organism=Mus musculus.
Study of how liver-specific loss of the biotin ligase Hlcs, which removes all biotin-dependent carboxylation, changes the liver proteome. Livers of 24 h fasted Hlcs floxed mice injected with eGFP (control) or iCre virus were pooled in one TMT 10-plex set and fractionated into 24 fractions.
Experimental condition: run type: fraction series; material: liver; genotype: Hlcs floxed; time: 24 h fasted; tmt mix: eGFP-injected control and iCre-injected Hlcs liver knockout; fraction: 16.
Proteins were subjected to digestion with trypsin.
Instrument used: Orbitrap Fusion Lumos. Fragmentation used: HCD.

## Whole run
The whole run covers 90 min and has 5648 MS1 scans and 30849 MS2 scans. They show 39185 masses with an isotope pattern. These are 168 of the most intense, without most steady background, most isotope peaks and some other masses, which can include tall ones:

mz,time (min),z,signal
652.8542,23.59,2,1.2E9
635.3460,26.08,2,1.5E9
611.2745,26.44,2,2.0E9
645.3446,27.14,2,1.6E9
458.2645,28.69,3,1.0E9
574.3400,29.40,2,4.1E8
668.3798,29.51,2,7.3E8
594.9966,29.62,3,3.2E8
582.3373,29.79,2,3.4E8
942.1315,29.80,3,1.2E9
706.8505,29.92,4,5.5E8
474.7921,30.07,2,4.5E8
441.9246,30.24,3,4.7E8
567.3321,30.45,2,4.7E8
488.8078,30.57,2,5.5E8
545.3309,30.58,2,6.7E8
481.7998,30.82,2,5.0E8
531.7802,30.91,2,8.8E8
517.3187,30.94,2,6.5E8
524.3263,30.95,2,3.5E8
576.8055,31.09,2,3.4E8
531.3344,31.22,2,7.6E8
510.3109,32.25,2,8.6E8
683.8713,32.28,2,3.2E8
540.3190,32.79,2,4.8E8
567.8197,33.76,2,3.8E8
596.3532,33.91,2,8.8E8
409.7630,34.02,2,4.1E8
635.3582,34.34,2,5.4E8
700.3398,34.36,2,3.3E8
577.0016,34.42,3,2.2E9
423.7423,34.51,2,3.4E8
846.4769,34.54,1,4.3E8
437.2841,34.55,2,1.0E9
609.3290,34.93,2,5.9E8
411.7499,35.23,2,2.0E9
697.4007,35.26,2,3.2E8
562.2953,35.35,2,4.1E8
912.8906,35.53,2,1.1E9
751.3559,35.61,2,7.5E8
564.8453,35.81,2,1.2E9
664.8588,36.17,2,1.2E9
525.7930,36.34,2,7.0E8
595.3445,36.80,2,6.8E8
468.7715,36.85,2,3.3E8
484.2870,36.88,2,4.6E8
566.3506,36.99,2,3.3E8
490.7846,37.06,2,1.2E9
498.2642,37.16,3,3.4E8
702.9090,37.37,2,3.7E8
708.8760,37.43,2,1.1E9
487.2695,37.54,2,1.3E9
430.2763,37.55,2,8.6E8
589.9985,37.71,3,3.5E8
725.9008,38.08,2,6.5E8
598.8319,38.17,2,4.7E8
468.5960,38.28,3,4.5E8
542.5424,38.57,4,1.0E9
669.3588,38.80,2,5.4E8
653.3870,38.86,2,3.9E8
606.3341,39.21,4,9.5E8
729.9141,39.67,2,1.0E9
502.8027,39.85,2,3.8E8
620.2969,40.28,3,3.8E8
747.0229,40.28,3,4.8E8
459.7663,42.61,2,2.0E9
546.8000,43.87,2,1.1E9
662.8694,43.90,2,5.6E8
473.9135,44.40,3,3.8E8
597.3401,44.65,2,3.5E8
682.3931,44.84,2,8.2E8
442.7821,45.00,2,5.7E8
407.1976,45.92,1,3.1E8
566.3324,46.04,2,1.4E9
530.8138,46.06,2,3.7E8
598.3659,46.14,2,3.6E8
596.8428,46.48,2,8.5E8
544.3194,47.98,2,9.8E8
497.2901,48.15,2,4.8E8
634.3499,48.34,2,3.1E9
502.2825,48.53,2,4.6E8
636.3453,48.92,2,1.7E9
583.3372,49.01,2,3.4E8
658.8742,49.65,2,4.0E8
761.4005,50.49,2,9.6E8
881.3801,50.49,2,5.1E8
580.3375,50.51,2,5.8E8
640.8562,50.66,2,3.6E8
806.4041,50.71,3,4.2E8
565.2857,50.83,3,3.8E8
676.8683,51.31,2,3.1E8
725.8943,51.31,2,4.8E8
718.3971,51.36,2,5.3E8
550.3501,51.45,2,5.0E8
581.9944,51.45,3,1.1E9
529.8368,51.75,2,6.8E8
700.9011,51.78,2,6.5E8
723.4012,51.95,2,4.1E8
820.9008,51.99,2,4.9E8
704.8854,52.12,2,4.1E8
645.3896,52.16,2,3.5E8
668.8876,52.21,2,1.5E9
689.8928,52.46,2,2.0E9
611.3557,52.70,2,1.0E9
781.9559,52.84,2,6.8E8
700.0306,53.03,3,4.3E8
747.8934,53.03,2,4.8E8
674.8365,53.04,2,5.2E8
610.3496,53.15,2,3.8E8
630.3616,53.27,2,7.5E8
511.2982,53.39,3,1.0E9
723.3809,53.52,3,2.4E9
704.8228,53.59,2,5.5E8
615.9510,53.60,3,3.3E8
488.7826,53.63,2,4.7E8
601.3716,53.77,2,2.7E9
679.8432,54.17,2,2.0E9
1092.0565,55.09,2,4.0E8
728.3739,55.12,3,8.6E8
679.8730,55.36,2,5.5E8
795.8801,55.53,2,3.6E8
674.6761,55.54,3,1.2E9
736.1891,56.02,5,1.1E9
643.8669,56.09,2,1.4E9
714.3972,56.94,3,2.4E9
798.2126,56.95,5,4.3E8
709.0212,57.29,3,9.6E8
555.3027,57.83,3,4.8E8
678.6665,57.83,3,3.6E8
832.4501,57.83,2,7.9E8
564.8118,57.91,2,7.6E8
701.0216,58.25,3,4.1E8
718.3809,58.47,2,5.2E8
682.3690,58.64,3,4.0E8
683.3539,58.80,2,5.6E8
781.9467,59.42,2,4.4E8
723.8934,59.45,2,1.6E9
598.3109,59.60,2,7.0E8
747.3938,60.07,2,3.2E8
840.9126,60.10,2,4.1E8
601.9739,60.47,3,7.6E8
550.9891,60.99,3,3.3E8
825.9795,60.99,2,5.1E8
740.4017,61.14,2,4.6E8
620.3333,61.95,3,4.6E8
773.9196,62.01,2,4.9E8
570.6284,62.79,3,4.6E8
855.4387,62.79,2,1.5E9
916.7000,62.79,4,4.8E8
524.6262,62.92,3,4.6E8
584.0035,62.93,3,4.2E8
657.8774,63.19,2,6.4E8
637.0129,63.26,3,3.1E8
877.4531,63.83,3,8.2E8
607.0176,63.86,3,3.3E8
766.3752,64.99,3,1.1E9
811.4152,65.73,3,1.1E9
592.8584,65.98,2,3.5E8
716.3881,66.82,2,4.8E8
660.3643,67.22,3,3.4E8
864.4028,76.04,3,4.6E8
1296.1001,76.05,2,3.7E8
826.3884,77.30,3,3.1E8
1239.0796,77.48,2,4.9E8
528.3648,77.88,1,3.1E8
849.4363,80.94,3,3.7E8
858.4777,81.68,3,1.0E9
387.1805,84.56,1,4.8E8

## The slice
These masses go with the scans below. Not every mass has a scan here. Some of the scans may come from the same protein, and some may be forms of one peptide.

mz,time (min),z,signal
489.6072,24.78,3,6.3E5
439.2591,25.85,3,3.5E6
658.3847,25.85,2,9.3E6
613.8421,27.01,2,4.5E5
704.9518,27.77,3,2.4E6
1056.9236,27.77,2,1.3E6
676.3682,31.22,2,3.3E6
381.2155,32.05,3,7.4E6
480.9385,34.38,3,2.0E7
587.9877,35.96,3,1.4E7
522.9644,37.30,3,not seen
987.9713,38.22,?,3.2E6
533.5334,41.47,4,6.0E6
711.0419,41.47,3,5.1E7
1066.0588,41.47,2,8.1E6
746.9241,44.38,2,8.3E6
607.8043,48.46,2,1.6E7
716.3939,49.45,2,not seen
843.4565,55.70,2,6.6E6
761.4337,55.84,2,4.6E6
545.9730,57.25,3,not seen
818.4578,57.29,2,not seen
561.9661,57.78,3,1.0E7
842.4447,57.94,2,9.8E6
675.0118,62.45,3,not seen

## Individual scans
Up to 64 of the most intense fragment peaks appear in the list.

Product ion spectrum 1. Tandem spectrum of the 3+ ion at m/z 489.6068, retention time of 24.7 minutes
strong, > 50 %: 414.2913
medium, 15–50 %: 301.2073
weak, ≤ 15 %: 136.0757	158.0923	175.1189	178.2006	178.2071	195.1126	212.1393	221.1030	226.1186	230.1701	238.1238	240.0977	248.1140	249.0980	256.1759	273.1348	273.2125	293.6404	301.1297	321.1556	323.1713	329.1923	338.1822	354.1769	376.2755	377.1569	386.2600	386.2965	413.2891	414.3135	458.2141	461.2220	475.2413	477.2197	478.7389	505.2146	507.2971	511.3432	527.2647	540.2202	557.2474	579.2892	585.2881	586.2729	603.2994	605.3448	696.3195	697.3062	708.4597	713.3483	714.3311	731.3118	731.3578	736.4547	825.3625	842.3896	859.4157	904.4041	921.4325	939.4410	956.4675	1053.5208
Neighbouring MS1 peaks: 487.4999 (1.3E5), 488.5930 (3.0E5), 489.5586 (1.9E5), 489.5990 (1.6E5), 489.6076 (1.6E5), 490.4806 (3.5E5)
Best hit: [TMT6plex]-ALPPQQQHYR - confident
Protein: Nardilysin (Nrdc, Q8BHG1)
Annotated peaks: y1 +R = 175.12, y2 +Y = 338.18, y3 +H = 475.24, y3++ = 238.12, y4 +Q = 603.30, y5 +Q = 731.36, y6 +Q = 859.42, y7 +P = 956.47, y7++ = 478.74, y8 +P = 1053.52, y8++ = 527.26, b1 +[TMT6plex]-A = 301.21, b2 +L = 414.29, b3 +P = 511.34, b5 +PQ = 736.45, y1-NH3 = 158.09, y2-NH3 = 321.16, y3-NH3 = 458.21, y4-H2O = 585.29, y4-NH3 = 586.27, y4-NH3++ = 293.64, y5-NH3 = 714.33, y6-NH3 = 842.39, y7-NH3 = 939.44, a1 = 273.21, a2 = 386.30, a5 = 708.46, PP internal = 195.11, PQ internal = 226.12, HY-CO internal = 273.13, HY internal = 301.13, PPQ internal = 323.17, PQQ internal = 354.18, QQHY internal = 557.25, PPQQQ internal = 579.29, imm(Y) = 136.08, whole tag = 230.17

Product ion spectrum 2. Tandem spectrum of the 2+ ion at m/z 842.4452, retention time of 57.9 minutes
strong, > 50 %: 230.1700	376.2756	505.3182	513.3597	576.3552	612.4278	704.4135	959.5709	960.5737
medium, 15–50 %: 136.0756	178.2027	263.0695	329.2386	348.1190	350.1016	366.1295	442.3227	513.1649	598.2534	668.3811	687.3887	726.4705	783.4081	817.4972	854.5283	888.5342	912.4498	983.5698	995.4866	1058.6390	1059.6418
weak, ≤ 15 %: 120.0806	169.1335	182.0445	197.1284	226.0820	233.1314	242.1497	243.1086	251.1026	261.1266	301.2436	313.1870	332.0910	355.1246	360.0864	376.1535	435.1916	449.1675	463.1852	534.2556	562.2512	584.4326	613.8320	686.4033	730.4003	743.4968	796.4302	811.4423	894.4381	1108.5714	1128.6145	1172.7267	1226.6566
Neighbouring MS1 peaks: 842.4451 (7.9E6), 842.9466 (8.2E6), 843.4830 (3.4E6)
Best hit: YSDM[Oxidation]IVAAIQAEK[TMT6plex] - confident
Protein: Histone H1.0 (H1-0, P10922)
Annotated peaks: y1 +K[TMT6plex] = 376.28, y2 +E = 505.32, y3 +A = 576.36, y4 +Q = 704.41, y5 +I = 817.50, y6 +A = 888.53, y7 +A = 959.57, y8 +V = 1058.64, b2 +YS = 251.10, b3 +D = 366.13, b4 +M[Oxidation] = 513.16, y4-H2O = 686.40, y4-NH3 = 687.39, b3-H2O = 348.12, b4-CH4SO = 449.17, b5-CH4SO = 562.25, VAA internal = 242.15, AIQ internal = 313.19, SDM[Oxidation]-H2O internal = 332.09, SDM[Oxidation] internal = 350.10, DM[Oxidation]I internal = 376.15, SDM[Oxidation]I internal = 463.19, imm(Y) = 136.08, whole tag = 230.17, y7 13C = 960.57

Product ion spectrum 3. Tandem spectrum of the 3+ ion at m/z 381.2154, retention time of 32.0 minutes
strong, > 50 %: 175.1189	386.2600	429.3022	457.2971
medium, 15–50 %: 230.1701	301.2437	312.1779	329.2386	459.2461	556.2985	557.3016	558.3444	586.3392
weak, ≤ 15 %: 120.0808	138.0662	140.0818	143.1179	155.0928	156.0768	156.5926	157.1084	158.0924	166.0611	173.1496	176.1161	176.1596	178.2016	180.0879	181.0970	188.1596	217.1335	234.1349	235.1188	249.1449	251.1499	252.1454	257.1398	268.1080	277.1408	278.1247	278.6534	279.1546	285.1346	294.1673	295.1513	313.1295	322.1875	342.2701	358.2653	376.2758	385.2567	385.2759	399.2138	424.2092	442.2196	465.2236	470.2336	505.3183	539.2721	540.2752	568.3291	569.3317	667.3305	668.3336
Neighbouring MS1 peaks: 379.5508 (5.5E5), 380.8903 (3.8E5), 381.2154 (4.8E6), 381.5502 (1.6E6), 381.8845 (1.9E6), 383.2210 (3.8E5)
Best hit: [TMT6plex]-VGAEPFHR - confident
Protein: Serine dehydratase-like (Sdsl, Q8R238)
Annotated peaks: y1 +R = 175.12, y2 +H = 312.18, y2++ = 156.59, y3 +F = 459.25, y4 +P = 556.30, y4++ = 278.65, b1 +[TMT6plex]-V = 329.24, b2 +G = 386.26, b3 +A = 457.30, b4 +E = 586.34, y1-H2O = 157.11, y1-NH3 = 158.09, y2-H2O = 294.17, y2-NH3 = 295.15, y3-NH3 = 442.22, y4-NH3 = 539.27, y5-H2O = 667.33, b4-H2O = 568.33, a1 = 301.24, a2 = 358.27, a3 = 429.30, a4 = 558.34, FH-CO internal = 257.14, FH internal = 285.13, imm(F) = 120.08, whole tag = 230.17

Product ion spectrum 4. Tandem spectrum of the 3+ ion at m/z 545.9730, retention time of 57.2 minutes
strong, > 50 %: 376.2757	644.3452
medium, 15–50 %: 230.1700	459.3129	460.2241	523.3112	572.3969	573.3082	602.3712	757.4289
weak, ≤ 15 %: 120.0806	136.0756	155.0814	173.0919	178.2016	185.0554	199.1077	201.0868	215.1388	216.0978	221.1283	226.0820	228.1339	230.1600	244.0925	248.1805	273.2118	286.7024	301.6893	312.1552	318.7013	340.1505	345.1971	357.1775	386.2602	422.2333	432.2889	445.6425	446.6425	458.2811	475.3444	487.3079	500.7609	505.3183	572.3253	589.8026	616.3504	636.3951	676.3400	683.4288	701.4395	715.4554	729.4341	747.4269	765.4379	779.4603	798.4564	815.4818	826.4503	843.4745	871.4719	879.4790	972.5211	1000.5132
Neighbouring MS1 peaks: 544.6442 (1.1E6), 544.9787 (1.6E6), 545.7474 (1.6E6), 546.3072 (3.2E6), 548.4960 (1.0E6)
Best hit: [TMT6plex]-N[Deamidated]DIAINELM[Oxidation]K[TMT6plex] - confident
Protein: 26S proteasome non-ATPase regulatory subunit 7 (Psmd7, P26516)
Annotated peaks: y1 +K[TMT6plex] = 376.28, y2 +M[Oxidation] = 523.31, y3 +L = 636.40, y3++ = 318.70, y4 +E = 765.44, y5 +N = 879.48, b1 +[TMT6plex]-N[Deamidated] = 345.20, b2 +D = 460.22, b3 +I = 573.31, b4 +A = 644.35, b5 +I = 757.43, b6 +N = 871.47, b7 +E = 1000.51, y2-CH4SO = 459.31, y3-CH4SO = 572.40, y3-CH4SO++ = 286.70, y4-CH4SO = 701.44, y4-H2O = 747.43, y5-CH4SO = 815.48, a4 = 616.35, a5 = 729.43, a6 = 843.47, a7 = 972.52, NE-CO internal = 216.10, NE-H2O internal = 226.08, IN internal = 228.13, NE internal = 244.09, INE internal = 357.18, whole tag = 230.17

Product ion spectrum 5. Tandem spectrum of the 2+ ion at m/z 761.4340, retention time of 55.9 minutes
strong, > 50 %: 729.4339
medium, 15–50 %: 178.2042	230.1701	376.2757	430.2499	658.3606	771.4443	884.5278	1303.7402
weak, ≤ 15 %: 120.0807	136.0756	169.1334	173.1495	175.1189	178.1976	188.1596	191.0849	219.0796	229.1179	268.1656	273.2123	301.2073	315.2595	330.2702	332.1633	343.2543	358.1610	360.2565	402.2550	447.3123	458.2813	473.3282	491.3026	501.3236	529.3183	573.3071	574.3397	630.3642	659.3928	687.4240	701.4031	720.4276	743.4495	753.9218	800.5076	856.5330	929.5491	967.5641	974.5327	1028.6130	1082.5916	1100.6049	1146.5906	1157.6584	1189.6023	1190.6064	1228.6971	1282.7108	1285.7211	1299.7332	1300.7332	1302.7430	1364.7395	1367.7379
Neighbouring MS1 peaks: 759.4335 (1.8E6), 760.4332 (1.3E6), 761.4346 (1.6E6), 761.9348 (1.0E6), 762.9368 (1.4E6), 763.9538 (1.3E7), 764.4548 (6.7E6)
Best hit: [TMT6plex]-AEVELIM[Oxidation]DK[TMT6plex] - confident
Protein: E3 ubiquitin/ISG15 ligase TRIM25 (Trim25, Q61510)
Annotated peaks: y1 +K[TMT6plex] = 376.28, y2 +D = 491.30, b1 +[TMT6plex]-A = 301.21, b2 +E = 430.25, b3 +V = 529.32, b4 +E = 658.36, b5 +L = 771.44, b6 +I = 884.53, b8 +M[Oxidation]D = 1146.59, y3-CH4SO = 574.34, y4-CH4SO = 687.42, y5-CH4SO = 800.51, y6-CH4SO = 929.55, y7-CH4SO = 1028.61, y8-CH4SO = 1157.66, b7-CH4SO = 967.56, b8-CH4SO = 1082.59, a1 = 273.21, a2 = 402.26, a3 = 501.32, a4 = 630.36, a5 = 743.45, a6 = 856.53, precursor-CH4SO++ = 729.43, EVE internal = 358.16, whole tag = 230.17

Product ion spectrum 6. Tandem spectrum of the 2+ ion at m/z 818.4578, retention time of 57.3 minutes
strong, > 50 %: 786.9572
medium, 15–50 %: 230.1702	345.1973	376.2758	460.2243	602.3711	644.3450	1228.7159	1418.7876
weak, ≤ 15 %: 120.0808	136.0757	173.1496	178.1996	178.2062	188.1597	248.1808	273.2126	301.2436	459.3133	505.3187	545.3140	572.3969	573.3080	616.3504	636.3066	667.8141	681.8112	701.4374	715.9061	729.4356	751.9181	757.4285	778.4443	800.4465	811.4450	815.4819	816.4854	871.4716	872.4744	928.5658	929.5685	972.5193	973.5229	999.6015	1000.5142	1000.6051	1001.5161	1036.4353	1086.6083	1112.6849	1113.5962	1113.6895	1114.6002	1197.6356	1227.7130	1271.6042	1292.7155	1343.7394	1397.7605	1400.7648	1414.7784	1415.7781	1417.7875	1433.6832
Same neutral mass as scan 4, in a different charge state and at about the same time. Shared peaks include scan 4's b1, b2, b3, b4, b5, b6, b7 and y1.
Best hit: [TMT6plex]-N[Deamidated]DIAINELM[Oxidation]K[TMT6plex] - confident
Protein: 26S proteasome non-ATPase regulatory subunit 7 (Psmd7, P26516)
Annotated peaks: y1 +K[TMT6plex] = 376.28, b1 +[TMT6plex]-N[Deamidated] = 345.20, b2 +D = 460.22, b3 +I = 573.31, b4 +A = 644.35, b5 +I = 757.43, b6 +N = 871.47, b7 +E = 1000.51, b8 +L = 1113.60, y2-CH4SO = 459.31, y3-CH4SO = 572.40, y4-CH4SO = 701.44, y5-CH4SO = 815.48, y6-CH4SO = 928.57, y7-CH4SO = 999.60, y8-CH4SO = 1112.68, y9-CH4SO = 1227.71, a3 = 545.31, a4 = 616.35, a5 = 729.44, a7 = 972.52, whole tag = 230.17, b7 13C = 1001.52

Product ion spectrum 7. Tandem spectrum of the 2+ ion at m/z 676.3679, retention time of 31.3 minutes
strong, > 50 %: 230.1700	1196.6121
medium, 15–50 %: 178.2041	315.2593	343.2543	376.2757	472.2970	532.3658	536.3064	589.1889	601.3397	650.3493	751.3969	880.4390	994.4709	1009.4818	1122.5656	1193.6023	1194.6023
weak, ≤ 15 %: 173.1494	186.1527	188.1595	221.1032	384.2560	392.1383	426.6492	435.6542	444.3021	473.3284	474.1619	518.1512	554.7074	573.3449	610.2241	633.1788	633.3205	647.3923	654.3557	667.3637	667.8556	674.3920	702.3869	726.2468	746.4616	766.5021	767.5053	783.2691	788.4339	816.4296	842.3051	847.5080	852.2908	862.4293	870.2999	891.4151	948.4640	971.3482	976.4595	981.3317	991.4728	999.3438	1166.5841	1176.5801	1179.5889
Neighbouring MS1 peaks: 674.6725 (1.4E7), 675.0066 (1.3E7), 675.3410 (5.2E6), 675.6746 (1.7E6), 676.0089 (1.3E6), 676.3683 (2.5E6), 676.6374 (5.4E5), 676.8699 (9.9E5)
Best hit: [TMT6plex]-IEETNC[Carbamidomethyl]K[TMT6plex] - confident
Protein: Complement component C6 (C6, E9Q6D8)
Annotated peaks: y1 +K[TMT6plex] = 376.28, y2 +C[Carbamidomethyl] = 536.31, y3 +N = 650.35, y4 +T = 751.40, y5 +E = 880.44, y6 +E = 1009.48, b1 +[TMT6plex]-I = 343.25, b2 +E = 472.30, b3 +E = 601.34, b4 +T = 702.39, b5 +N = 816.43, b6 +C[Carbamidomethyl] = 976.46, y3-NH3 = 633.32, y5-H2O = 862.43, y6-H2O = 991.47, a1 = 315.26, a2 = 444.30, a3 = 573.34, a4 = 674.39, a5 = 788.43, a6 = 948.46, precursor-H2O++ = 667.36, precursor-NH3++ = 667.86, whole tag = 230.17

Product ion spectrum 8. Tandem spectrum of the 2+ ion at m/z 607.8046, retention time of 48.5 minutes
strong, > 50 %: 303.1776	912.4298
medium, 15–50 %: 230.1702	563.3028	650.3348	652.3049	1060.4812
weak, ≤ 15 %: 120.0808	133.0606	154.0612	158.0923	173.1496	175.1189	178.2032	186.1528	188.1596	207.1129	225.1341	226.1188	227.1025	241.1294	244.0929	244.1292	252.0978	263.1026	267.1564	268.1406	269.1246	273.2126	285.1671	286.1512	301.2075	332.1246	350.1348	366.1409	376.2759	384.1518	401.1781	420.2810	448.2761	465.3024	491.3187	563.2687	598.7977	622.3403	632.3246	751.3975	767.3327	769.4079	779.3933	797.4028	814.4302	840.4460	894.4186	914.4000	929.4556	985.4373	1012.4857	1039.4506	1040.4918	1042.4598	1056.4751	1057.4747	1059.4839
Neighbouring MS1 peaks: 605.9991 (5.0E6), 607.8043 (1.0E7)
Best hit: [TMT6plex]-AFDSFDQR - confident
Protein: Intracellular hyaluronan-binding protein 4 (Habp4, Q9JKS5)
Annotated peaks: y1 +R = 175.12, y2 +Q = 303.18, y5 +SFD = 652.30, y6 +D = 767.33, y7 +F = 914.40, b1 +[TMT6plex]-A = 301.21, b2 +F = 448.28, b3 +D = 563.30, b4 +S = 650.33, b5 +F = 797.40, b6 +D = 912.43, b7 +Q = 1040.49, y1-NH3 = 158.09, y2-H2O = 285.17, y2-NH3 = 286.15, y3-NH3 = 401.18, b4-H2O = 632.32, b5-H2O = 779.39, b6-H2O = 894.42, a1 = 273.21, a2 = 420.28, a4 = 622.34, a5 = 769.41, precursor-H2O++ = 598.80, DQ internal = 244.09, FD internal = 263.10, FDS-H2O internal = 332.12, FDS internal = 350.13, imm(F) = 120.08, whole tag = 230.17

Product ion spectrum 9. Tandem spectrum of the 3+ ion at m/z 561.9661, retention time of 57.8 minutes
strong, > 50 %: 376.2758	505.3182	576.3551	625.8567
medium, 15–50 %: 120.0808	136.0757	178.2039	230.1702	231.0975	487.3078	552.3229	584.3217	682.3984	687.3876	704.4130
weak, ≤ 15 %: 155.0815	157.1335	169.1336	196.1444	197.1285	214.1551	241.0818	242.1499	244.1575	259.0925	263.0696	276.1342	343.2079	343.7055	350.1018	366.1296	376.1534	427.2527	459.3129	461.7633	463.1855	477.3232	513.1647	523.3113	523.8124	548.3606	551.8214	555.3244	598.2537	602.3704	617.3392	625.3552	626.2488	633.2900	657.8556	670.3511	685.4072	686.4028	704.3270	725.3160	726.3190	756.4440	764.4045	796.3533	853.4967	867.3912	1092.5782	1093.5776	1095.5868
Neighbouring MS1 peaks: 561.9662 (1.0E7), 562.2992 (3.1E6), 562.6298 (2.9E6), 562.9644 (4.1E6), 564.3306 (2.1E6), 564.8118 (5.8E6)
The same neutral mass as scan 2, at another charge and at about the same time. Recurring here: scan 2's b3, b4, y1, y2, y3 and y4.
Best hit: YSDM[Oxidation]IVAAIQAEK[TMT6plex] - confident
Protein: Histone H1.0 (H1-0, P10922)
Annotated peaks: y1 +K[TMT6plex] = 376.28, y2 +E = 505.32, y3 +A = 576.36, y4 +Q = 704.41, b3 +YSD = 366.13, b4 +M[Oxidation] = 513.16, b5 +I = 626.25, b6 +V = 725.32, b7 +A = 796.35, b8 +A = 867.39, y2-H2O = 487.31, y2-H2O++ = 244.16, y4-H2O = 686.40, y4-NH3 = 687.39, y4-H2O++ = 343.71, a5 = 598.25, IQ-CO internal = 214.16, IQ internal = 242.15, DM[Oxidation] internal = 263.07, SDM[Oxidation] internal = 350.10, DM[Oxidation]I internal = 376.15, SDM[Oxidation]I internal = 463.19, imm(Y) = 136.08, whole tag = 230.17

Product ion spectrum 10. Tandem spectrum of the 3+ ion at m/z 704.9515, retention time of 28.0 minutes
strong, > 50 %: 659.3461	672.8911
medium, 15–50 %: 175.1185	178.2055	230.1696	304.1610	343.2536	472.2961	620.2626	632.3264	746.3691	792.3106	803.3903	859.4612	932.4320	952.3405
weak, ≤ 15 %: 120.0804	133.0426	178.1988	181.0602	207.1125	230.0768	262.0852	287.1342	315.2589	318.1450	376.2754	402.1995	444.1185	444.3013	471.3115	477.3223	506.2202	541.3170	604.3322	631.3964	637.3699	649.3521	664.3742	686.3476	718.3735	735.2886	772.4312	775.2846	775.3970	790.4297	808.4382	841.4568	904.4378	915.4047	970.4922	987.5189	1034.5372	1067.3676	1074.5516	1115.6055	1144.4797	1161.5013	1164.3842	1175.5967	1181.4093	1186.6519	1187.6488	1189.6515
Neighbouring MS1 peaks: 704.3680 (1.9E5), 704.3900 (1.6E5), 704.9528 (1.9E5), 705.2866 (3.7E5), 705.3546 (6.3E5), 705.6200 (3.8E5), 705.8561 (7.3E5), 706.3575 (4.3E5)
Best hit: [TMT6plex]-LEC[Carbamidomethyl]NGENDC[Carbamidomethyl]GDNSDER - confident
Protein: Complement component C6 (C6, E9Q6D8)
Annotated peaks: y1 +R = 175.12, y2 +E = 304.16, y4 +SD = 506.22, y5 +N = 620.26, y6 +D = 735.29, y7 +G = 792.31, y8 +C[Carbamidomethyl] = 952.34, y9 +D = 1067.37, y10 +N = 1181.41, b1 +[TMT6plex]-L = 343.25, b2 +E = 472.30, b3 +C[Carbamidomethyl] = 632.33, b4 +N = 746.37, b5 +G = 803.39, b6 +E = 932.43, b8 +ND = 1161.50, y2-NH3 = 287.13, y7-NH3 = 775.28, y10-NH3 = 1164.38, b6-NH3 = 915.40, b8-NH3 = 1144.48, a1 = 315.26, a2 = 444.30, a3 = 604.33, a4 = 718.37, a5 = 775.40, a6 = 904.44, ND internal = 230.08, imm(C(cam)) = 133.04, whole tag = 230.17

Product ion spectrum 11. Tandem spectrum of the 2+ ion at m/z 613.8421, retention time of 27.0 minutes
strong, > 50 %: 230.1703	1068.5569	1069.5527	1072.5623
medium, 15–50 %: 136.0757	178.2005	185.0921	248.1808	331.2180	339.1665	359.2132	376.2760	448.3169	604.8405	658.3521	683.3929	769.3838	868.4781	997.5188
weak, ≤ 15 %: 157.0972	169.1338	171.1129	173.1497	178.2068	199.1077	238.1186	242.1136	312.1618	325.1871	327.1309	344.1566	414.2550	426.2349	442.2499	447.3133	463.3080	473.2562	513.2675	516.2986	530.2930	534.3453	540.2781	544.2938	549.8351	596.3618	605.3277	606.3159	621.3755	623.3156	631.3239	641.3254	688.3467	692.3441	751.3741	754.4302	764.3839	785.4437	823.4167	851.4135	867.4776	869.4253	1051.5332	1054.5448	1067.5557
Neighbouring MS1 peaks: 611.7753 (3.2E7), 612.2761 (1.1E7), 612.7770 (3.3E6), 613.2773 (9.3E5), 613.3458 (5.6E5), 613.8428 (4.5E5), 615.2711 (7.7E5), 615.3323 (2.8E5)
Best hit: [TMT6plex]-ENASGYK[TMT6plex] - confident
Protein: AP-4 complex subunit epsilon-1 (Ap4e1, Q80V94)
Annotated peaks: y1 +K[TMT6plex] = 376.28, y3 +GY = 596.36, y4 +S = 683.39, y5 +A = 754.43, y6 +N = 868.48, b1 +[TMT6plex]-E = 359.21, b2 +N = 473.26, b3 +A = 544.29, b4 +S = 631.32, b5 +G = 688.35, b6 +Y = 851.41, a1 = 331.22, a3 = 516.30, a6 = 823.42, precursor-H2O++ = 604.84, precursor-NH3++ = 605.33, imm(Y) = 136.08, whole tag = 230.17

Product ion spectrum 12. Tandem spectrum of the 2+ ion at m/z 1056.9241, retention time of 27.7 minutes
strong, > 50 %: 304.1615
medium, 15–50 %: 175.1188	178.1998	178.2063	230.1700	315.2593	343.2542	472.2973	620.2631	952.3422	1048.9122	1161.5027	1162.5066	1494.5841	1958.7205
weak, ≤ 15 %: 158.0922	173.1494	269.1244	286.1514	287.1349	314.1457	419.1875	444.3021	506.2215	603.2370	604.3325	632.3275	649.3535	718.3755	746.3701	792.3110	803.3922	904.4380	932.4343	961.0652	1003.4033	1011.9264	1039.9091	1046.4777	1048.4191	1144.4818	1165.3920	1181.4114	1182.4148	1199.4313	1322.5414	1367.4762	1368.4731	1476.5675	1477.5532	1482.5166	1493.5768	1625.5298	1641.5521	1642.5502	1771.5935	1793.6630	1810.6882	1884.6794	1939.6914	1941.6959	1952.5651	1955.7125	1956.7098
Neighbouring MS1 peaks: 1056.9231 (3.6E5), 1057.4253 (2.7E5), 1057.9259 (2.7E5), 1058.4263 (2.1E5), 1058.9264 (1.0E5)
The same neutral mass as scan 10, at another charge and at about the same time. The peaks in common include scan 10's b8, y1, y2, y4, y5, y7, y8 and y10.
Best hit: [TMT6plex]-LEC[Carbamidomethyl]NGENDC[Carbamidomethyl]GDNSDER - confident
Protein: Complement component C6 (C6, E9Q6D8)
Annotated peaks: y1 +R = 175.12, y2 +E = 304.16, y3 +D = 419.19, y4 +S = 506.22, y5 +N = 620.26, y7 +GD = 792.31, y8 +C[Carbamidomethyl] = 952.34, y10 +ND = 1181.41, y12 +GE = 1367.48, y14 +C[Carbamidomethyl]N = 1641.55, b1 +[TMT6plex]-L = 343.25, b2 +E = 472.30, b3 +C[Carbamidomethyl] = 632.33, b4 +N = 746.37, b5 +G = 803.39, b6 +E = 932.43, b7 +N = 1046.48, b8 +D = 1161.50, b11 +C[Carbamidomethyl]GD = 1493.58, y1-NH3 = 158.09, y2-H2O = 286.15, y2-NH3 = 287.13, y5-NH3 = 603.24, b8-NH3 = 1144.48, b11-NH3 = 1476.57, a1 = 315.26, a2 = 444.30, a3 = 604.33, a4 = 718.38, a6 = 904.44, precursor-NH3++ = 1048.42, whole tag = 230.17, b8 13C = 1162.51, y10 13C = 1182.41, b11 13C = 1494.58

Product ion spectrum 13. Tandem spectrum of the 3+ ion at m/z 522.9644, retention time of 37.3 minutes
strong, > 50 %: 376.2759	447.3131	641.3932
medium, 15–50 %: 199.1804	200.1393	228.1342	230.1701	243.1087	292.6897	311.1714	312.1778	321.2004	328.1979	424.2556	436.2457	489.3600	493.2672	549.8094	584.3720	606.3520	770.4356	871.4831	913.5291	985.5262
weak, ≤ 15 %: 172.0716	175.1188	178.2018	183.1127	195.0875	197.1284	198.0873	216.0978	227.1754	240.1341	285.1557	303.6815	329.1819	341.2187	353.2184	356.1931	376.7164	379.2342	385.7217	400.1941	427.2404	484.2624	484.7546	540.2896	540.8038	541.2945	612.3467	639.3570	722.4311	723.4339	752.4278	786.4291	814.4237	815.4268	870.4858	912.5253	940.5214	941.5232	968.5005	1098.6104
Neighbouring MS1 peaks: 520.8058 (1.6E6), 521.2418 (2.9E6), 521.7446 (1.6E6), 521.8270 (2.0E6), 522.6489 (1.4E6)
Best hit: AGNILLNTEGHAK[TMT6plex] - confident
Protein: Serine/threonine-protein kinase 3 (Stk3, Q9JI10) (or a close relative)
Annotated peaks: y1 +K[TMT6plex] = 376.28, y2 +A = 447.31, y3 +H = 584.37, y3++ = 292.69, y4 +G = 641.39, y4++ = 321.20, y5 +E = 770.44, y5++ = 385.72, y6 +T = 871.48, y6++ = 436.25, y7 +N = 985.53, y7++ = 493.27, y8 +L = 1098.61, y8++ = 549.81, y9++ +L = 606.35, b3 +AGN = 243.11, b4 +I = 356.19, y5-H2O = 752.43, y5-H2O++ = 376.72, y6-H2O++ = 427.24, y7-NH3 = 968.50, y7-H2O++ = 484.26, y7-NH3++ = 484.75, y8-H2O++ = 540.80, y8-NH3++ = 541.29, a4 = 328.20, GN internal = 172.07, GH internal = 195.09, NT-H2O internal = 198.09, IL-CO internal = 199.18, NI-CO internal = 200.14, NT internal = 216.10, IL internal = 227.18, NI internal = 228.13, GNI internal = 285.16, LNT-H2O internal = 311.17, LNT internal = 329.18, NIL internal = 341.22, whole tag = 230.17

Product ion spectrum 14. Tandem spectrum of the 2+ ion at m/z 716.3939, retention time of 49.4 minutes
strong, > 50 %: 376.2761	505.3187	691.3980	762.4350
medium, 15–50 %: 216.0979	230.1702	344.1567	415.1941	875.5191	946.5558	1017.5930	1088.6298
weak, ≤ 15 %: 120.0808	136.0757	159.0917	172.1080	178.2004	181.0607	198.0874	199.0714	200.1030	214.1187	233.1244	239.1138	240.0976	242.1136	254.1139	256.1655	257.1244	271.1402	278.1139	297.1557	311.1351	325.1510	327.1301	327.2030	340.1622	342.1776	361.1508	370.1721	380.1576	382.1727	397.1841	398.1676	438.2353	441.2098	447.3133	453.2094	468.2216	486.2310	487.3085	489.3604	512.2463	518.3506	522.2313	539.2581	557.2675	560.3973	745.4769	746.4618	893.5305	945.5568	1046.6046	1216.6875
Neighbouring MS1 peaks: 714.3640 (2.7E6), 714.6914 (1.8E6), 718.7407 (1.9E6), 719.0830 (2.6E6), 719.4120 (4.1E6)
Best hit: SQQAAALAWEK[TMT6plex] - confident
Protein: Complement component C6 (C6, E9Q6D8)
Annotated peaks: y1 +K[TMT6plex] = 376.28, y2 +E = 505.32, y3 +W = 691.40, y4 +A = 762.44, y5 +L = 875.52, y6 +A = 946.56, y7 +A = 1017.59, y8 +A = 1088.63, y9 +Q = 1216.69, b2 +SQ = 216.10, b3 +Q = 344.16, b4 +A = 415.19, b5 +A = 486.23, b6 +A = 557.27, y2-H2O = 487.31, b2-H2O = 198.09, b2-NH3 = 199.07, b3-NH3 = 327.13, b4-H2O = 397.18, b4-NH3 = 398.17, b5-H2O = 468.22, b6-H2O = 539.26, QA-CO internal = 172.11, QA internal = 200.10, AAA internal = 214.12, AAL internal = 256.17, QQ internal = 257.12, QAA internal = 271.14, AAAL internal = 327.20, QAAA internal = 342.18, imm(W) = 159.09, whole tag = 230.17

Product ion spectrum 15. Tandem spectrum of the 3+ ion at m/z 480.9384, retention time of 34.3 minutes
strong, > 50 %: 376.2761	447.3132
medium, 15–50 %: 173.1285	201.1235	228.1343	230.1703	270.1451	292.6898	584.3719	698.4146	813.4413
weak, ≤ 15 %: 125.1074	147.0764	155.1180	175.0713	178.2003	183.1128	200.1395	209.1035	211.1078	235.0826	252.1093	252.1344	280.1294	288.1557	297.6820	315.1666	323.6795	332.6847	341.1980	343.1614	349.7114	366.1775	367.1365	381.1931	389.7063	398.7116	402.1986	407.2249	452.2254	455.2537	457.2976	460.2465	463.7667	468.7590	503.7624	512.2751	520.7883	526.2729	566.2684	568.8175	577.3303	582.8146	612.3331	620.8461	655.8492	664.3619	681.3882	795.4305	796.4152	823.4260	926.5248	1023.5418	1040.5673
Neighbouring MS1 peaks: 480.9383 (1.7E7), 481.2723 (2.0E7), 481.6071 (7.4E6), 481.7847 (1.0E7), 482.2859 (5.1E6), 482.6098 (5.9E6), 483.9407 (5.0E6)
Best hit: LSSLNLDNHAK[TMT6plex] - confident
Protein: Small ribosomal subunit protein mS35 (Mrps35, Q8BJZ4)
Annotated peaks: y1 +K[TMT6plex] = 376.28, y2 +A = 447.31, y3 +H = 584.37, y3++ = 292.69, y4 +N = 698.41, y4++ = 349.71, y5 +D = 813.44, y5++ = 407.22, y6 +L = 926.52, y6++ = 463.77, y7 +N = 1040.57, y7++ = 520.79, y8++ +L = 577.33, y9++ +S = 620.85, y10++ +S = 664.36, b2 +LS = 201.12, b3 +S = 288.16, y4-NH3 = 681.39, y4-NH3++ = 341.20, y5-H2O = 795.43, y5-NH3 = 796.42, y5-NH3++ = 398.71, y6-NH3++ = 455.25, y7-NH3 = 1023.54, y7-NH3++ = 512.28, y8-NH3++ = 568.82, y9-NH3++ = 612.33, y10-NH3++ = 655.85, b2-H2O = 183.11, b3-H2O = 270.15, a2 = 173.13, SS-CO internal = 147.08, SS internal = 175.07, LN-CO internal = 200.14, HA internal = 209.10, LN internal = 228.13, NH internal = 252.11, SLN internal = 315.17, NLD internal = 343.16, DNH internal = 367.14, SSLN internal = 402.20, whole tag = 230.17

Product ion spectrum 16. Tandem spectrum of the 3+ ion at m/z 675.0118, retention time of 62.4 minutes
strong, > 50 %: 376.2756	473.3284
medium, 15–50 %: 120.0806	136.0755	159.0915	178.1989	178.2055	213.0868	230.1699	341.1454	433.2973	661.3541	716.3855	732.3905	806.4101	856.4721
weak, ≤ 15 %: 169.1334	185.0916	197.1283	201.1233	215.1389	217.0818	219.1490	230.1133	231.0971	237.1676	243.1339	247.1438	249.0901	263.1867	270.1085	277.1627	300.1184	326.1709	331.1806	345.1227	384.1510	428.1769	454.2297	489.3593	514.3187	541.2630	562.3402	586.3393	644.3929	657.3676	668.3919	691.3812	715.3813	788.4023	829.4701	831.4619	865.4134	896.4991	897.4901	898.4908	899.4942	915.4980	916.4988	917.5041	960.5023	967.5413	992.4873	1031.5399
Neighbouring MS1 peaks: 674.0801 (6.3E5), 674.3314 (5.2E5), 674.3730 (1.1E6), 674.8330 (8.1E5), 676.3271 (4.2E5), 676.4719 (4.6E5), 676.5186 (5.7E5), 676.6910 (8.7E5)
Best hit: [TMT6plex]-NLGM[Oxidation]AVEAWDEEGK[TMT6plex] - confident
Protein: Acetoacetyl-CoA synthetase (Aacs, Q9D2R0)
Annotated peaks: y1 +K[TMT6plex] = 376.28, y2 +G = 433.30, y3 +E = 562.34, y4 +E = 691.38, y5 +D = 806.41, y6 +W = 992.49, b3 +[TMT6plex]-NLG = 514.32, b4 +M[Oxidation] = 661.35, b5 +A = 732.39, b6 +V = 831.46, b7 +E = 960.50, b8 +A = 1031.54, y5-H2O = 788.40, b5-CH4SO = 668.39, b7-CH4SO = 896.50, b8-CH4SO = 967.54, imm(W) = 159.09, whole tag = 230.17

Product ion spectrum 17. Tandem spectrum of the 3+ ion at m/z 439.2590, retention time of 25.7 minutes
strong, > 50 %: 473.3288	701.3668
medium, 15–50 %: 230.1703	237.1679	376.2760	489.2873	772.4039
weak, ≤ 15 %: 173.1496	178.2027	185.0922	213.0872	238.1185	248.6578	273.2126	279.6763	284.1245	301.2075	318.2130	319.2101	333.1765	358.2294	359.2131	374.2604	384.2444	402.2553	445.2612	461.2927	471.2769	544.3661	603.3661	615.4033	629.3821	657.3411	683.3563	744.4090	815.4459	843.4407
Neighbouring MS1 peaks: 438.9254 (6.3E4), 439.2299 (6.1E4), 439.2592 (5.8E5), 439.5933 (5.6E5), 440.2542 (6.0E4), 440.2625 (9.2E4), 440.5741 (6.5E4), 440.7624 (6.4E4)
Best hit: [TMT6plex]-ATSPDAAPK[TMT6plex] - confident
Protein: E3 ubiquitin/ISG15 ligase TRIM25 (Trim25, Q61510)
Annotated peaks: y1 +K[TMT6plex] = 376.28, y2 +P = 473.33, y2++ = 237.17, y3 +A = 544.37, y4 +A = 615.40, b1 +[TMT6plex]-A = 301.21, b2 +T = 402.26, b3 +S = 489.29, b5 +PD = 701.37, b6 +A = 772.40, b7 +A = 843.44, b2-H2O = 384.24, b3-H2O = 471.28, b5-H2O = 683.36, a1 = 273.21, a2 = 374.26, a3 = 461.29, a6 = 744.41, a7 = 815.45, SP internal = 185.09, PD internal = 213.09, PDA internal = 284.12, whole tag = 230.17

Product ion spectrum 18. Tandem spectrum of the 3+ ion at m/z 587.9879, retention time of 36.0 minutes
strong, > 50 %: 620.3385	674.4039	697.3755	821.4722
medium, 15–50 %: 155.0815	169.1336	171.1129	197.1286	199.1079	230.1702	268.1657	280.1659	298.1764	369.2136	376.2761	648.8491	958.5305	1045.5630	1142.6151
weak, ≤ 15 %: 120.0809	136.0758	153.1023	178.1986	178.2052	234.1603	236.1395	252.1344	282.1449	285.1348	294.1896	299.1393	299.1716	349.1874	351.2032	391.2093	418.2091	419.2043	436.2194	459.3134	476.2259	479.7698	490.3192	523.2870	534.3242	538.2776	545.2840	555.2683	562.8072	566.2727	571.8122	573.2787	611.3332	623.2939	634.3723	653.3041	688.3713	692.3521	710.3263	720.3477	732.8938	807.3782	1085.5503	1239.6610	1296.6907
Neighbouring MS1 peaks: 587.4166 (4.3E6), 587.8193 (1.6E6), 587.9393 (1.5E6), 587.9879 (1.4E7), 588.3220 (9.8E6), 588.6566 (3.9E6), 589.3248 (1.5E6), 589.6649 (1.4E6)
Best hit: TPVAPGPPSHFSPNK[TMT6plex] - confident
Protein: E3 ubiquitin/ISG15 ligase TRIM25 (Trim25, Q61510)
Annotated peaks: y1 +K[TMT6plex] = 376.28, y2 +N = 490.32, y3++ +P = 294.19, y4 +S = 674.40, y5 +F = 821.47, y6 +H = 958.53, y6++ = 479.77, y7 +S = 1045.56, y8 +P = 1142.62, y8++ = 571.81, y9 +P = 1239.66, y10 +G = 1296.69, y10++ = 648.85, y11++ +P = 697.38, y12++ +A = 732.89, b2 +TP = 199.11, b3 +V = 298.18, b4 +A = 369.21, b6 +PG = 523.29, b7 +P = 620.34, y8-H2O++ = 562.81, y9-H2O++ = 611.33, y11-H2O++ = 688.37, b3-H2O = 280.17, b4-H2O = 351.20, a2 = 171.11, PG internal = 155.08, PV-CO internal = 169.13, PV internal = 197.13, PGP internal = 252.13, PVA internal = 268.17, PPS internal = 282.14, HF internal = 285.13, PGPP internal = 349.19, PPSH internal = 419.20, PGPPS internal = 436.22, PPSHF internal = 566.27, PGPPSH internal = 573.28, PPSHFS internal = 653.30, imm(F) = 120.08, whole tag = 230.17

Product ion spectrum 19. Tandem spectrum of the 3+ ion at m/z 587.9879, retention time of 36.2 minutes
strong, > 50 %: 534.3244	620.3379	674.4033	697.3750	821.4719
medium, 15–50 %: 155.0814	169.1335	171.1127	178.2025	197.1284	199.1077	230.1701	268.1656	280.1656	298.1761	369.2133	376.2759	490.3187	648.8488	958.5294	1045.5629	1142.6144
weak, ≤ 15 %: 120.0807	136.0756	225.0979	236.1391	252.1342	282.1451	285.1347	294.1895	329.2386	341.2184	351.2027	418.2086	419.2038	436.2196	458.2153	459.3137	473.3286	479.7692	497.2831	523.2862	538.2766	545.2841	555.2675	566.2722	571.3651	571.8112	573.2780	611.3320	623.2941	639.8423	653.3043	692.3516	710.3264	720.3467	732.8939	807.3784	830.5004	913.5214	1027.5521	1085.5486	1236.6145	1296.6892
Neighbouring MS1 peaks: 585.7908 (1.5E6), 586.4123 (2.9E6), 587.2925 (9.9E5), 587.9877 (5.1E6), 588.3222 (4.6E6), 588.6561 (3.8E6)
Same precursor as scan 18 and at about the same time. Recurring here: scan 18's y6++, y7, y8, y8++, y10, y10++, y11++ and y12++.
Best hit: TPVAPGPPSHFSPNK[TMT6plex] - confident
Protein: E3 ubiquitin/ISG15 ligase TRIM25 (Trim25, Q61510)
Annotated peaks: y1 +K[TMT6plex] = 376.28, y2 +N = 490.32, y3++ +P = 294.19, y4 +S = 674.40, y5 +F = 821.47, y6 +H = 958.53, y6++ = 479.77, y7 +S = 1045.56, y8 +P = 1142.61, y8++ = 571.81, y10 +GP = 1296.69, y10++ = 648.85, y11++ +P = 697.38, y12++ +A = 732.89, b2 +TP = 199.11, b3 +V = 298.18, b4 +A = 369.21, b6 +PG = 523.29, b7 +P = 620.34, y7-H2O = 1027.55, y9-H2O++ = 611.33, y10-H2O++ = 639.84, b3-H2O = 280.17, b4-H2O = 351.20, a2 = 171.11, a4 = 341.22, PG internal = 155.08, PV-CO internal = 169.13, PV internal = 197.13, SH internal = 225.10, PGP internal = 252.13, PVA internal = 268.17, PPS internal = 282.15, HF internal = 285.13, PPSH internal = 419.20, PGPPS internal = 436.22, PPSHF internal = 566.27, PGPPSH internal = 573.28, PPSHFS internal = 653.30, imm(F) = 120.08, whole tag = 230.17

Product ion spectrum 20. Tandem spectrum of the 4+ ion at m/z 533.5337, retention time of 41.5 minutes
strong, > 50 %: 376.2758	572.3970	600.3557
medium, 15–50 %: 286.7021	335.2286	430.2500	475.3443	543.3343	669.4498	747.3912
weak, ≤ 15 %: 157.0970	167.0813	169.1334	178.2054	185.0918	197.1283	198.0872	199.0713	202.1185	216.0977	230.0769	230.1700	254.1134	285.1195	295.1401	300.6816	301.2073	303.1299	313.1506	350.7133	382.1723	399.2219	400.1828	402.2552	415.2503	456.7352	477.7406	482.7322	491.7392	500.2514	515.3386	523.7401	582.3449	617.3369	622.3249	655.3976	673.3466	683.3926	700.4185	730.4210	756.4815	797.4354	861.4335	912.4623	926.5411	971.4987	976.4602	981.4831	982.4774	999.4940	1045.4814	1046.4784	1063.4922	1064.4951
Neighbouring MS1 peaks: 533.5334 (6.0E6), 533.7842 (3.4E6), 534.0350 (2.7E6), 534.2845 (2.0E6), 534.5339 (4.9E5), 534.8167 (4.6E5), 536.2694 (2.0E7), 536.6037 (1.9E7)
Best hit: [TMT6plex]-AELGM[Oxidation]NDSPSQSPPVK[TMT6plex] - confident
Protein: Acetyl-coenzyme A synthetase, cytoplasmic (Acss2, Q9QXG4)
Annotated peaks: y1 +K[TMT6plex] = 376.28, y2 +V = 475.34, y3 +P = 572.40, y3++ = 286.70, y4 +P = 669.45, y4++ = 335.23, y5 +S = 756.48, b1 +[TMT6plex]-A = 301.21, b2 +E = 430.25, b3 +L = 543.33, b4 +G = 600.36, b5 +M[Oxidation] = 747.39, b6 +N = 861.43, b7 +D = 976.46, b8 +S = 1063.49, b4-H2O = 582.34, b5-CH4SO = 683.39, b6-CH4SO = 797.44, b7-CH4SO = 912.46, b8-CH4SO = 999.49, b8-H2O = 1045.48, a2 = 402.26, a3 = 515.34, SP-CO internal = 157.10, SP-H2O internal = 167.08, PV-CO internal = 169.13, SP internal = 185.09, PV internal = 197.13, SQ-H2O internal = 198.09, SQ internal = 216.10, ND internal = 230.08, SQS-H2O internal = 285.12, PSQ-H2O internal = 295.14, SQS internal = 303.13, PSQ internal = 313.15, SPSQ internal = 400.18, whole tag = 230.17, b8 13C = 1064.50

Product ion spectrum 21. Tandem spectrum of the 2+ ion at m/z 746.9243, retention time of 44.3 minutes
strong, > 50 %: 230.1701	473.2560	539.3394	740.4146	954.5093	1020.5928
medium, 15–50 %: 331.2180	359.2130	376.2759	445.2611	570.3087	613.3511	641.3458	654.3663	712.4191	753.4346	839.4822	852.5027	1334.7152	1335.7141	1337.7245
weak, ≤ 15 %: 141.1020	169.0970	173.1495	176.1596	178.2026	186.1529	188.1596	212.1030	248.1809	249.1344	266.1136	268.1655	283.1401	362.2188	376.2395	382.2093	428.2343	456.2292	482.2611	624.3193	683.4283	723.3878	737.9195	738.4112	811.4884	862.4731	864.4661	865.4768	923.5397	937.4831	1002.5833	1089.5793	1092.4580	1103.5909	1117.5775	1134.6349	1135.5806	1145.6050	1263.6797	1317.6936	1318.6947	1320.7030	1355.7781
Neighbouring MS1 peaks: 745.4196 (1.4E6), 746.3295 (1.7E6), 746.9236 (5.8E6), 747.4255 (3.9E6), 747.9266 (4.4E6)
Best hit: [TMT6plex]-ENPAVVDYK[TMT6plex] - confident
Protein: Complement component C6 (C6, E9Q6D8)
Annotated peaks: y1 +K[TMT6plex] = 376.28, y2 +Y = 539.34, y3 +D = 654.37, y4 +V = 753.43, y5 +V = 852.50, y6 +A = 923.54, y7 +P = 1020.59, y8 +N = 1134.63, b1 +[TMT6plex]-E = 359.21, b2 +N = 473.26, b3 +P = 570.31, b4 +A = 641.35, b5 +V = 740.41, b6 +V = 839.48, b7 +D = 954.51, b8 +Y = 1117.58, y7-H2O = 1002.58, b2-NH3 = 456.23, b4-NH3 = 624.32, b5-NH3 = 723.39, b7-NH3 = 937.48, a1 = 331.22, a2 = 445.26, a4 = 613.35, a5 = 712.42, a6 = 811.49, a8 = 1089.58, precursor-H2O++ = 737.92, precursor-NH3++ = 738.41, PA-CO internal = 141.10, PA internal = 169.10, NP internal = 212.10, PAV internal = 268.17, NPA internal = 283.14, NPAV internal = 382.21, PAVVD internal = 482.26, whole tag = 230.17

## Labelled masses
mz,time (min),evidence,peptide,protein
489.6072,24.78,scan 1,[TMT6plex]-ALPPQQQHYR,Nrdc
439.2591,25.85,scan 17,[TMT6plex]-ATSPDAAPK[TMT6plex],Trim25
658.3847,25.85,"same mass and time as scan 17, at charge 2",[TMT6plex]-ATSPDAAPK[TMT6plex],Trim25
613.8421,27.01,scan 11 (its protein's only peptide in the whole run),[TMT6plex]-ENASGYK[TMT6plex],Ap4e1 (rests on one peptide)
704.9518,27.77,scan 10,[TMT6plex]-LEC[Carbamidomethyl]NGENDC[Carbamidomethyl]GDNSDER,C6
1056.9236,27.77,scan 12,[TMT6plex]-LEC[Carbamidomethyl]NGENDC[Carbamidomethyl]GDNSDER,C6
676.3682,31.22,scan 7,[TMT6plex]-IEETNC[Carbamidomethyl]K[TMT6plex],C6
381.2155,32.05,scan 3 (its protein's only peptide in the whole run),[TMT6plex]-VGAEPFHR,Sdsl (rests on one peptide)
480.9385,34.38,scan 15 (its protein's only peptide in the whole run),LSSLNLDNHAK[TMT6plex],Mrps35 (rests on one peptide)
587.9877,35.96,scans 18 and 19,TPVAPGPPSHFSPNK[TMT6plex],Trim25
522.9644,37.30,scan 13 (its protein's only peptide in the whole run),AGNILLNTEGHAK[TMT6plex],Stk3 (or a close relative) (rests on one peptide)
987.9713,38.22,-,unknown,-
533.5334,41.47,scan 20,[TMT6plex]-AELGM[Oxidation]NDSPSQSPPVK[TMT6plex],Acss2
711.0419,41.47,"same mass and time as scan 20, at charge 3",[TMT6plex]-AELGM[Oxidation]NDSPSQSPPVK[TMT6plex],Acss2
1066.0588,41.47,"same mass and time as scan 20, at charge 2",[TMT6plex]-AELGM[Oxidation]NDSPSQSPPVK[TMT6plex],Acss2
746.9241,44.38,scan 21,[TMT6plex]-ENPAVVDYK[TMT6plex],C6
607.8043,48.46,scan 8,[TMT6plex]-AFDSFDQR,Habp4
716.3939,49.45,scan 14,SQQAAALAWEK[TMT6plex],C6
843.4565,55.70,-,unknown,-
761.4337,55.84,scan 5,[TMT6plex]-AEVELIM[Oxidation]DK[TMT6plex],Trim25
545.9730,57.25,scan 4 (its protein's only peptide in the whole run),[TMT6plex]-N[Deamidated]DIAINELM[Oxidation]K[TMT6plex],Psmd7 (rests on one peptide)
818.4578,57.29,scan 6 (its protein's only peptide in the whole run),[TMT6plex]-N[Deamidated]DIAINELM[Oxidation]K[TMT6plex],Psmd7 (rests on one peptide)
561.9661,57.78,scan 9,YSDM[Oxidation]IVAAIQAEK[TMT6plex],H1-0
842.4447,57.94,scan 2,YSDM[Oxidation]IVAAIQAEK[TMT6plex],H1-0
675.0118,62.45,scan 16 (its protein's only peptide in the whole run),[TMT6plex]-NLGM[Oxidation]AVEAWDEEGK[TMT6plex],Aacs (rests on one peptide)

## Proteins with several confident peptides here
- Scans 5, 17, 18 and 19: 3 peptides of E3 ubiquitin/ISG15 ligase TRIM25 (Trim25, Q61510). These scans cover residues 292-300, 393-407 and 422-430 of its 634 residues.
- Scans 7, 10, 12, 14 and 21: 4 peptides of Complement component C6 (C6, E9Q6D8). These scans cover residues 135-141, 156-171, 449-459 and 478-486 of its 934 residues.